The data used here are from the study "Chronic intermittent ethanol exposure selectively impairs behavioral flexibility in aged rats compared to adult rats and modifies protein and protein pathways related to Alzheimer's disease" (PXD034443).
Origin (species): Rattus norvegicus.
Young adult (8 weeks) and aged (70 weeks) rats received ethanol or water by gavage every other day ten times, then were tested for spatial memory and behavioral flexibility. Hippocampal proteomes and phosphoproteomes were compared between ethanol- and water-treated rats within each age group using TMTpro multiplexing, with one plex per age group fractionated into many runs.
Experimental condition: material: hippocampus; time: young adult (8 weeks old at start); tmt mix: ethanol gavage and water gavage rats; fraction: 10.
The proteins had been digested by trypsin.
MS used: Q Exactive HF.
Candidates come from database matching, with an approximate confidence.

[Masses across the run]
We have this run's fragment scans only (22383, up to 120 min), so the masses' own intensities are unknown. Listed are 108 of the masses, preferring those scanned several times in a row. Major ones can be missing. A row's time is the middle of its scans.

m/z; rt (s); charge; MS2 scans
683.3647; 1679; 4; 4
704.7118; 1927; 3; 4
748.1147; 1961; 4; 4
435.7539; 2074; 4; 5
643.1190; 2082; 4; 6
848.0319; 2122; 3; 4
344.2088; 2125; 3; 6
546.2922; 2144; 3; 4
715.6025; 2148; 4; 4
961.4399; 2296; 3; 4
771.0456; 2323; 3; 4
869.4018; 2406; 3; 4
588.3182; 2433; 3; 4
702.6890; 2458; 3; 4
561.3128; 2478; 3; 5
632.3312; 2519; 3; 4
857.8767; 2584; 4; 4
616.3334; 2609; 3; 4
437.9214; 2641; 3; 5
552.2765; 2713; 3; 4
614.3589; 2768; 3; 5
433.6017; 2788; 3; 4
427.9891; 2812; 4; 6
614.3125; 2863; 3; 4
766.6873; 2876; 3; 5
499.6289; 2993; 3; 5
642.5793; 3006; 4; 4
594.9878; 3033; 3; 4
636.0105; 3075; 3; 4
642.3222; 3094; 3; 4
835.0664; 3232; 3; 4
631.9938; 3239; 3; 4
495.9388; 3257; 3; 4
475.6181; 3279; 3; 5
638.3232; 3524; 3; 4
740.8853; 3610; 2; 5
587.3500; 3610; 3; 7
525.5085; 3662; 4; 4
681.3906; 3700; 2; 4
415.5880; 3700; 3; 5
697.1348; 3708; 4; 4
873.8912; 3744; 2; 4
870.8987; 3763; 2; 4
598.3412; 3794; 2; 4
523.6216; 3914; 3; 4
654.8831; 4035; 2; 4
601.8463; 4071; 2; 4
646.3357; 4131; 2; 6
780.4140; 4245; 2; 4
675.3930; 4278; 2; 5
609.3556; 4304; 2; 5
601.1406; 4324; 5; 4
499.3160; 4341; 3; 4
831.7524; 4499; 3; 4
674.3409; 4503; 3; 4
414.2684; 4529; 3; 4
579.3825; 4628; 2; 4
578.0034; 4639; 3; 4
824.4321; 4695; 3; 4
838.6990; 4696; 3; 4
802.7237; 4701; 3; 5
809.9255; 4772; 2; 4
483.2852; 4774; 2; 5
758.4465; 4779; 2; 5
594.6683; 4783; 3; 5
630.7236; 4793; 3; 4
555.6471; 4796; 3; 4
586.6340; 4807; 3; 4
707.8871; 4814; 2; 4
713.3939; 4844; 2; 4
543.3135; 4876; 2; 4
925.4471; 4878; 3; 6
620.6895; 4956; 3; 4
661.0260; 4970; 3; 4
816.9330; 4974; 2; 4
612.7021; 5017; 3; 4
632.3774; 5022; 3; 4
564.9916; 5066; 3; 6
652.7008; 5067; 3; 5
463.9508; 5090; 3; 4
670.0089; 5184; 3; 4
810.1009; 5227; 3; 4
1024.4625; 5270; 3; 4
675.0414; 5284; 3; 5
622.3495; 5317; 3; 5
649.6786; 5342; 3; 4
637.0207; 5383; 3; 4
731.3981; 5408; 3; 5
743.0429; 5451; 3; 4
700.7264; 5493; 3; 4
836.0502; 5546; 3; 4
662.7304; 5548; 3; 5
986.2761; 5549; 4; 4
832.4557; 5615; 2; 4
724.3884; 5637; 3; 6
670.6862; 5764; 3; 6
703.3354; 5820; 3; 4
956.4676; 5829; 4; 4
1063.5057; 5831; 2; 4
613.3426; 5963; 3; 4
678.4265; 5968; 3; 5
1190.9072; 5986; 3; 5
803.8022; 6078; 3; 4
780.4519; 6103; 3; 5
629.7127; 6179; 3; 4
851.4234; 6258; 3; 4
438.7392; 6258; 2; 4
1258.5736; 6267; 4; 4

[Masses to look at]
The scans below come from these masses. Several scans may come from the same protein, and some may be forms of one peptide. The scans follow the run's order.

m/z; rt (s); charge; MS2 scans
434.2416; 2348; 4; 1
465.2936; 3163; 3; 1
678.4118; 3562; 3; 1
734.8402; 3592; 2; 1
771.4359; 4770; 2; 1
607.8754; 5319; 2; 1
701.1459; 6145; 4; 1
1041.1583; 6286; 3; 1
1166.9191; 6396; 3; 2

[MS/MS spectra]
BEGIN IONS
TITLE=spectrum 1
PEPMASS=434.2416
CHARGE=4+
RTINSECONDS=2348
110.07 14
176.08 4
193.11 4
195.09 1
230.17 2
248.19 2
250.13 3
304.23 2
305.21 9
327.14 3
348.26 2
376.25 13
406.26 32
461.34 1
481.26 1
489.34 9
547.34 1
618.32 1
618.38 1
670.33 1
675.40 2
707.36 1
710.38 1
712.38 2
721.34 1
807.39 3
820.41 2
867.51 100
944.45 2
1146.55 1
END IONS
Fragment annotation: {"y(3)": 327.14, "y(6)": 670.33, "y(7)": 807.39, "y(8)": 944.45, "y(10)": 1146.55, "b(1)": 376.25, "b(2)": 489.34, "a(1)": 348.26, "a(2)": 461.34, "HLMV internal": 481.26, "Imm-H": 110.07, "cleaved tag": 305.21}
Call: [TMTpro]-ALVTTHHLMVHGN, 99%

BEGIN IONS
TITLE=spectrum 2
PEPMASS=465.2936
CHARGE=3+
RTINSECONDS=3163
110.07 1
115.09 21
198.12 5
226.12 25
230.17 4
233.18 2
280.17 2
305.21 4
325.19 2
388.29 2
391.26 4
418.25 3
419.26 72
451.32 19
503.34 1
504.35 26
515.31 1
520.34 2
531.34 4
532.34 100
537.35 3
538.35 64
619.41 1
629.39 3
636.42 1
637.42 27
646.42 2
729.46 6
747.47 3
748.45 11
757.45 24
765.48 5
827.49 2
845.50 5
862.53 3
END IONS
Fragment annotation: {"y(1)": 451.32, "y(2)": 538.35, "y(3)": 637.42, "y(4)": 765.48, "y(5)": 862.53, "b(1)": 419.26, "b(2)": 532.34, "b(3)": 629.39, "b(4)": 757.45, "y(2)-H2O": 520.34, "y(3)-H2O": 619.41, "y(4)-H2O": 747.47, "y(4)-NH3": 748.45, "y(5)-NH3": 845.50, "b(2)-NH3": 515.31, "a(1)": 391.26, "a(2)": 504.35, "a(4)": 729.46, "PQ-CO internal": 198.12, "PQ internal": 226.12, "PQV internal": 325.19, "cleaved tag": 305.21}
Call: [TMTpro]-NIPQVSK[TMTpro], 99%

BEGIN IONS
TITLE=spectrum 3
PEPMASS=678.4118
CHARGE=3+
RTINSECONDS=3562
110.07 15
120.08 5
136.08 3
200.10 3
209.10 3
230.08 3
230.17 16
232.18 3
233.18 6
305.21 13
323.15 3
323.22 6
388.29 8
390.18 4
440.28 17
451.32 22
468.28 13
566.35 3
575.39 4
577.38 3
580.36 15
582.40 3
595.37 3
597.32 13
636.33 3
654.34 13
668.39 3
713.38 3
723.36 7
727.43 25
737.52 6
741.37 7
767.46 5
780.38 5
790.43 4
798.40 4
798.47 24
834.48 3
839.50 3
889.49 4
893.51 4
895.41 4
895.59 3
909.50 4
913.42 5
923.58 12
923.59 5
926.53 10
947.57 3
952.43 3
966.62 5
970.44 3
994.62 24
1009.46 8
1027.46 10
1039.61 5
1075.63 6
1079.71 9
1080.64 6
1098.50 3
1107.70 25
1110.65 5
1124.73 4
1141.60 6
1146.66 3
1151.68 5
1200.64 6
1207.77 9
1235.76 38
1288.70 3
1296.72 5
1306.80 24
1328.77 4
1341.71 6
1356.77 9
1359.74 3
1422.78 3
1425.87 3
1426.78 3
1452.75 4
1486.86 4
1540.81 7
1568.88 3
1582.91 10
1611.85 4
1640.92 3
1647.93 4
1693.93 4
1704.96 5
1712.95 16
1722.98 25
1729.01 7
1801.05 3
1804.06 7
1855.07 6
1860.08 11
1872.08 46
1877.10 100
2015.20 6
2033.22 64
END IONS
Fragment annotation: {"y(1)": 451.32, "y(2)": 580.36, "y(3)": 727.43, "y(4)": 798.47, "y(5)": 926.53, "y(6)": 1039.61, "y(7)": 1110.65, "y(9)": 1296.72, "b(1)": 737.52, "b(3)": 923.58, "b(4)": 994.62, "b(5)": 1107.70, "b(6)": 1235.76, "b(7)": 1306.80, "b(9)": 1582.91, "y(5)-NH3": 909.50, "a(3)": 895.59, "a(4)": 966.62, "a(5)": 1079.71, "a(6)": 1207.77, "prec": 2033.22, "Imm-F": 120.08, "cleaved tag": 305.21}
Call: [TMTpro]-K[TMTpro]GEALQAFEK[TMTpro], 99%

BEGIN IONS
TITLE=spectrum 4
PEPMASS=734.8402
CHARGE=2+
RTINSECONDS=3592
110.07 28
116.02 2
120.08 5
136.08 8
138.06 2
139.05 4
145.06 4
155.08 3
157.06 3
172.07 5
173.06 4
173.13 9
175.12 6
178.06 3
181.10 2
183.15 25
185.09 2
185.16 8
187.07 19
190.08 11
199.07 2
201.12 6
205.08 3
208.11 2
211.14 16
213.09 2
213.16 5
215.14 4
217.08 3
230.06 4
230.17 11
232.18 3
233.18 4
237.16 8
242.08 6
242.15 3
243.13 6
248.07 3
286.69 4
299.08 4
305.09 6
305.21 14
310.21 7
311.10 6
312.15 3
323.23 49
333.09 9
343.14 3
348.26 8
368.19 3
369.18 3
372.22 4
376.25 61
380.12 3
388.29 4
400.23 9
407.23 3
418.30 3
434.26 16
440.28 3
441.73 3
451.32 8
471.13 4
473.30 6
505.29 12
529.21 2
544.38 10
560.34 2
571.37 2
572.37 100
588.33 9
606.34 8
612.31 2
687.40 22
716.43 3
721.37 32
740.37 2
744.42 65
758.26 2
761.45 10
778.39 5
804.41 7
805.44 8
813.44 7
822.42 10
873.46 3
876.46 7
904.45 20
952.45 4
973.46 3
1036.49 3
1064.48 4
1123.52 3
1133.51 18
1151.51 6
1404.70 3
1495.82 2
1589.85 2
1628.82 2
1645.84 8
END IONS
Fragment annotation: {"y(2)": 205.08, "b(1)": 376.25, "b(2)": 473.30, "b(3)": 572.37, "b(4)": 687.40, "b(5)": 744.42, "b(6)": 904.45, "b(7)": 1064.48, "b(8)": 1151.51, "y(2)-H2O": 187.07, "b(8)-H2O": 1133.51, "a(1)": 348.26, "a(3)": 544.38, "a(5)": 716.43, "a(6)": 876.46, "a(7)": 1036.49, "a(8)": 1123.52, "PVN[Deamidated] internal": 312.15, "N[Deamidated]GC[Carbamidomethyl] internal": 333.09, "PVN[Deamidated]G internal": 369.18, "PVN[Deamidated]GC[Carbamidomethyl] internal": 529.21, "cleaved tag": 305.21}
Call: [TMTpro]-APVN[Deamidated]GC[Carbamidomethyl]C[Carbamidomethyl]SLEG, 99%

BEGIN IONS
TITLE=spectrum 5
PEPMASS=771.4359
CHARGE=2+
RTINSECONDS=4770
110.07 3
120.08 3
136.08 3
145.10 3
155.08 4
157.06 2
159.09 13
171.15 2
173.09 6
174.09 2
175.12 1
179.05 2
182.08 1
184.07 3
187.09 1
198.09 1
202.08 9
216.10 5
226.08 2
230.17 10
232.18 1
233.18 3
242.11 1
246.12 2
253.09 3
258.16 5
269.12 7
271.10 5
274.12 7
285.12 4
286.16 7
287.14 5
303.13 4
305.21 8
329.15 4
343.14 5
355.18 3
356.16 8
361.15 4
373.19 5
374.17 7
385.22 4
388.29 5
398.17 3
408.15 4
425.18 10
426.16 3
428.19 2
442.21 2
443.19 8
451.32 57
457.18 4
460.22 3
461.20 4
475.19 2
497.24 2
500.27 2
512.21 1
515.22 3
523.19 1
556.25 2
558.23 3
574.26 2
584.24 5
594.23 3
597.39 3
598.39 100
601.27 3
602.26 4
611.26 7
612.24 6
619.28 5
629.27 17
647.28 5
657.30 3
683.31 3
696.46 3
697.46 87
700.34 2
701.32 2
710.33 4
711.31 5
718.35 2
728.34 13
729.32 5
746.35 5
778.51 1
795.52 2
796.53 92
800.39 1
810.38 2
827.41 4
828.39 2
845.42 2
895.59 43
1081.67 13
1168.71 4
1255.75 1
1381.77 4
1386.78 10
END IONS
Fragment annotation: {"y(1)": 451.32, "y(2)": 598.39, "y(3)": 697.46, "y(4)": 796.53, "y(5)": 895.59, "y(6)": 1081.67, "y(7)": 1168.71, "y(8)": 1255.75, "b(2)": 173.09, "b(3)": 287.14, "b(4)": 374.17, "b(5)": 461.20, "b(6)": 647.28, "b(7)": 746.35, "b(8)": 845.42, "y(4)-H2O": 778.51, "b(2)-H2O": 155.08, "b(3)-H2O": 269.12, "b(4)-H2O": 356.16, "b(5)-H2O": 443.19, "b(6)-H2O": 629.27, "b(7)-H2O": 728.34, "b(7)-NH3": 729.32, "b(8)-H2O": 827.41, "b(8)-NH3": 828.39, "a(2)": 145.10, "a(6)": 619.28, "a(7)": 718.35, "NS-CO internal": 174.09, "NS-H2O internal": 184.07, "TN-H2O internal": 198.09, "NS internal": 202.08, "TN internal": 216.10, "SW-CO internal": 246.12, "WV-CO internal": 258.16, "SW internal": 274.12, "TNS-H2O internal": 285.12, "WV internal": 286.16, "TNS internal": 303.13, "SSW-H2O internal": 343.14, "SWV-H2O internal": 355.18, "SSW internal": 361.15, "SWV internal": 373.19, "WVV internal": 385.22, "SSWV internal": 460.22, "NSSW internal": 475.19, "Imm-F": 120.08, "Imm-W": 159.09, "cleaved tag": 305.21}
Call: ATNSSWVVVFK[TMTpro], 99%

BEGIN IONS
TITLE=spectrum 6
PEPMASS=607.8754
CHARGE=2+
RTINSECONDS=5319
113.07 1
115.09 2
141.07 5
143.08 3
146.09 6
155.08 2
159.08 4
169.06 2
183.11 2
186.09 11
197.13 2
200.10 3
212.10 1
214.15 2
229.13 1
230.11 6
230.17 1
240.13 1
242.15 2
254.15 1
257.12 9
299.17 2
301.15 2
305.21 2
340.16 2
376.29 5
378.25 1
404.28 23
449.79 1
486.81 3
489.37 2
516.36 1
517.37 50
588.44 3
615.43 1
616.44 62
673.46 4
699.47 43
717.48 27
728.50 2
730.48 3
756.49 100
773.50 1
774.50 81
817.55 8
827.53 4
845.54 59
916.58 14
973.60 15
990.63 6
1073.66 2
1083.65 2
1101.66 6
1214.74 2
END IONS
Fragment annotation: none made
Call: no reliable match

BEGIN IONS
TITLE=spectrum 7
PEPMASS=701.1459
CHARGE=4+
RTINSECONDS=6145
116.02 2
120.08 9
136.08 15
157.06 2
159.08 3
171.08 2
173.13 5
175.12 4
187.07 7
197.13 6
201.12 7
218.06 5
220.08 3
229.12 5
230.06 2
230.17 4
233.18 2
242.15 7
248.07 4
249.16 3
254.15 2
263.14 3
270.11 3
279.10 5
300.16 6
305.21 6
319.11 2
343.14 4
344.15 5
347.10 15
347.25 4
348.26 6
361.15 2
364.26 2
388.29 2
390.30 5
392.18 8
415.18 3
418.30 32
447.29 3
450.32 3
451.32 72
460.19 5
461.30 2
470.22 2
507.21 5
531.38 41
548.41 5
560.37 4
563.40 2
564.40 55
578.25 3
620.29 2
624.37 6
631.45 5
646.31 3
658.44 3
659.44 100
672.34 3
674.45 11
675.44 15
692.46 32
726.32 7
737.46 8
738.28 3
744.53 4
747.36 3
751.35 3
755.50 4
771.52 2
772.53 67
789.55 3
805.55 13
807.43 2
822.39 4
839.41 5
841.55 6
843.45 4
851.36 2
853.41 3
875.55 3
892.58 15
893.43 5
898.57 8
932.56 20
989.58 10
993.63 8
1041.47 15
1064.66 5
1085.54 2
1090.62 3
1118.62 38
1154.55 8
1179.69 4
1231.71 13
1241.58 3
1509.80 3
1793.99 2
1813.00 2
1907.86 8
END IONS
Fragment annotation: {"y(1)": 451.32, "y(2)": 564.40, "y(3)": 692.46, "y(4)": 805.55, "y(5)": 892.58, "y(6)": 993.63, "y(7)": 1064.66, "y(8)": 1179.69, "y(13)": 1813.00, "b(1)": 418.30, "b(2)": 531.38, "b(3)": 659.44, "b(4)": 772.53, "b(5)": 932.56, "b(6)": 989.58, "b(7)": 1118.62, "b(8)": 1231.71, "b(10)": 1509.80, "y(3)-H2O": 674.45, "y(3)-NH3": 675.44, "y(5)-NH3": 875.55, "b(4)-NH3": 755.50, "a(1)": 390.30, "a(3)": 631.45, "a(4)": 744.53, "a(7)": 1090.62, "GE-CO internal": 159.08, "SL-CO internal": 173.13, "GE internal": 187.07, "SL internal": 201.12, "C[Carbamidomethyl]G internal": 218.06, "DL internal": 229.12, "LQ internal": 242.15, "YD internal": 279.10, "GEL internal": 300.16, "DLD internal": 344.15, "C[Carbamidomethyl]GE internal": 347.10, "LYD internal": 392.18, "DLDA internal": 415.18, "LC[Carbamidomethyl]GE internal": 460.19, "YDLD internal": 507.21, "Imm-Y": 136.08, "cleaved tag": 305.21}
Call: [TMTpro]-ILQLC[Carbamidomethyl]GELYDLDATSLQLK[TMTpro], 99%

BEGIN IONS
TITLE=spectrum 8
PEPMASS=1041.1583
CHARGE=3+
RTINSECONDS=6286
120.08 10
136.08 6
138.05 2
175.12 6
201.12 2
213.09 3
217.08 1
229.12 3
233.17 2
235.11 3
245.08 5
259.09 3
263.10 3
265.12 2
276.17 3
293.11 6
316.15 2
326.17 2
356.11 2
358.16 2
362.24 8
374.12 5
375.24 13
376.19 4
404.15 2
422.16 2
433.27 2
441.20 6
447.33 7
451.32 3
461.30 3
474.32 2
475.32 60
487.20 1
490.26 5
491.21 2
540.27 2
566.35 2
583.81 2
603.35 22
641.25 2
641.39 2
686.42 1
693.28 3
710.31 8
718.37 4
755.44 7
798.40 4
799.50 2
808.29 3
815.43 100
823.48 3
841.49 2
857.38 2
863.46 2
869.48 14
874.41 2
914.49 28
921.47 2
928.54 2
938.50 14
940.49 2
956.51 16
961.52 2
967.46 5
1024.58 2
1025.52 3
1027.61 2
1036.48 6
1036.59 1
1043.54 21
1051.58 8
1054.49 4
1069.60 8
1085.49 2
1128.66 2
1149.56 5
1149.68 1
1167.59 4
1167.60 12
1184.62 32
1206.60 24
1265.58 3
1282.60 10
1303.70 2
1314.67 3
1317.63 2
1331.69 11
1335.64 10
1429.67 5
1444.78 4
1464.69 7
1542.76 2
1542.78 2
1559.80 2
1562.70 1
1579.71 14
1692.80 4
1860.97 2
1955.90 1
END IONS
Fragment annotation: {"y(1)": 175.12, "y(2)": 276.17, "y(3)": 375.24, "y(4)": 490.26, "y(5)": 603.35, "y(6)": 718.37, "y(7)": 815.43, "y(8)": 914.49, "y(9)": 1043.54, "y(10)": 1206.60, "y(11)": 1335.64, "y(12)": 1464.69, "y(13)": 1579.71, "y(14)": 1692.80, "b(1)": 362.24, "b(2)": 475.32, "b(6)": 967.46, "b(7)": 1054.49, "b(9)": 1282.60, "b(10)": 1429.67, "b(11)": 1542.76, "y(7)-NH3": 798.40, "y(9)-H2O": 1025.52, "y(11)-H2O": 1317.63, "y(13)-NH3": 1562.70, "b(4)-H3PO4": 641.39, "b(5)-H3PO4": 755.44, "b(6)-H3PO4": 869.48, "b(7)-H3PO4": 956.51, "b(7)-H2O": 1036.48, "b(8)-H3PO4": 1069.60, "b(8)-H2O": 1149.56, "b(9)-H3PO4": 1184.62, "b(9)-NH3": 1265.58, "b(10)-H3PO4": 1331.69, "b(11)-H3PO4": 1444.78, "b(12)-H3PO4": 1559.80, "a(2)": 447.33, "SL internal": 201.12, "PD internal": 213.09, "DE-CO internal": 217.08, "LD internal": 229.12, "DF-CO internal": 235.11, "DE internal": 245.08, "EE internal": 259.09, "DF internal": 263.10, "EY-CO internal": 265.12, "EY internal": 293.11, "SLD internal": 316.15, "EVP internal": 326.17, "DEE-H2O internal": 356.11, "LDE internal": 358.16, "DEE internal": 374.12, "LDF internal": 376.19, "EEY-H2O internal": 404.15, "EEY internal": 422.16, "EVPD internal": 441.20, "LDEE internal": 487.20, "DFLD internal": 491.21, "PDLDV internal": 540.27, "Imm-F": 120.08, "Imm-Y": 136.08}
Call: [TMTpro]-GLPS[Phospho]NNSLDFLDEEYEVPDLDVTR, 98%

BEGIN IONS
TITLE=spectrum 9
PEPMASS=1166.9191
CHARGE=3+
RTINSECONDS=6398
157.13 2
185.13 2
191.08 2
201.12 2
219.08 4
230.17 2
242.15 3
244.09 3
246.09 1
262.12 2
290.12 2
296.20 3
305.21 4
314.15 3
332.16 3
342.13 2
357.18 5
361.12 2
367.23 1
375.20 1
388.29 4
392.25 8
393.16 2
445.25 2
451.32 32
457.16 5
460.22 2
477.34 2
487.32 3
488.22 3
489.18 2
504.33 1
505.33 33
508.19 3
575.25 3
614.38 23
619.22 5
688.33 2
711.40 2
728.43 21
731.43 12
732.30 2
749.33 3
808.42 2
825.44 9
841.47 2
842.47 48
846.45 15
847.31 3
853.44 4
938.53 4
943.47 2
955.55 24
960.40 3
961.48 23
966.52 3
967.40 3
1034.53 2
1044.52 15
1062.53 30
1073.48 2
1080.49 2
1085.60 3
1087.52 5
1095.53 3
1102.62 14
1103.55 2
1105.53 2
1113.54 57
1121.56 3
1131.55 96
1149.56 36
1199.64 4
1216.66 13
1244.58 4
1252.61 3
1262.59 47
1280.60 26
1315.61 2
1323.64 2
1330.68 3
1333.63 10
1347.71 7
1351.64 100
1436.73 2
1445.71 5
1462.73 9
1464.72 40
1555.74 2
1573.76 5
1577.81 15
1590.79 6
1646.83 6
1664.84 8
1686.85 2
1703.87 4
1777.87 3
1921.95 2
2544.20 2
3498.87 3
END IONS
Fragment annotation: {"y(1)": 451.32, "y(2)": 614.38, "y(3)": 728.43, "y(4)": 842.47, "y(5)": 955.55, "y(6)": 1102.62, "y(7)": 1216.66, "y(8)": 1347.71, "y(9)": 1462.73, "y(10)": 1590.79, "y(11)": 1703.87, "y(13)": 1921.95, "b(1)": 392.25, "b(2)": 505.33, "b(4)": 731.43, "b(5)": 846.45, "b(6)": 961.48, "b(7)": 1062.53, "b(8)": 1149.56, "b(9)": 1280.60, "b(10)": 1351.64, "b(11)": 1464.72, "b(12)": 1577.81, "b(13)": 1664.84, "b(20)": 2544.20, "y(3)-NH3": 711.40, "y(4)-NH3": 825.44, "y(5)-NH3": 938.53, "y(6)-NH3": 1085.60, "y(7)-NH3": 1199.64, "y(8)-NH3": 1330.68, "y(9)-NH3": 1445.71, "y(10)-NH3": 1573.76, "y(11)-NH3": 1686.85, "b(2)-H2O": 487.32, "b(6)-H2O": 943.47, "b(7)-H2O": 1044.52, "b(8)-H2O": 1131.55, "b(9)-H2O": 1262.59, "b(10)-H2O": 1333.63, "b(13)-H2O": 1646.83, "b(14)-H2O": 1777.87, "a(2)": 477.34, "a(7)": 1034.53, "a(8)": 1121.56, "a(9)": 1252.61, "a(10)": 1323.64, "a(11)": 1436.73, "AI-CO internal": 157.13, "AI internal": 185.13, "SM-CO internal": 191.08, "LS internal": 201.12, "SM internal": 219.08, "LQ internal": 242.15, "QD internal": 244.09, "MN internal": 246.09, "NF internal": 262.12, "SMA internal": 290.12, "LSM-H2O internal": 314.15, "LSM internal": 332.16, "PED internal": 342.13, "LQD internal": 357.18, "DMN internal": 361.12, "NFI internal": 375.20, "MNF internal": 393.16, "ILSM internal": 445.25, "PEDD internal": 457.16, "SMLQ internal": 460.22, "MLQD internal": 488.22, "QDMN internal": 489.18, "DMNF internal": 508.19, "cleaved tag": 305.21}
Call: [TMTpro]-SLPEDDTSMAILSMLQDMNFINNYK[TMTpro], 99%

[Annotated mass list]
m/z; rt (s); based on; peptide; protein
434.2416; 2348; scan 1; [TMTpro]-ALVTTHHLMVHGN; Snap91
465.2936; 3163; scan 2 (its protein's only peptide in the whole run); [TMTpro]-NIPQVSK[TMTpro]; Adap1 (rests on one peptide)
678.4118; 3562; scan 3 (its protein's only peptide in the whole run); [TMTpro]-K[TMTpro]GEALQAFEK[TMTpro]; Map9 (rests on one peptide)
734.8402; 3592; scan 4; [TMTpro]-APVN[Deamidated]GC[Carbamidomethyl]C[Carbamidomethyl]SLEG; Pde2a
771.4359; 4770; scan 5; ATNSSWVVVFK[TMTpro]; Snap91
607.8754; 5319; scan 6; unknown; -
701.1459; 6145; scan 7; [TMTpro]-ILQLC[Carbamidomethyl]GELYDLDATSLQLK[TMTpro]; Pde2a
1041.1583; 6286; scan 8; [TMTpro]-GLPS[Phospho]NNSLDFLDEEYEVPDLDVTR; Pde2a
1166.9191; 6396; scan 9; [TMTpro]-SLPEDDTSMAILSMLQDMNFINNYK[TMTpro]; Pde2a

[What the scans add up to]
- Scans 1 and 5: 2 peptides of Clathrin coat assembly protein AP180 (Snap91, Q05140). These scans cover residues 67-90 of its 915 residues.
- Scans 4, 7, 8 and 9: 4 peptides of cGMP-dependent 3',5'-cyclic phosphodiesterase (Pde2a, Q01062). These scans cover residues 217-235, 597-621 and 894-928 of its 928 residues.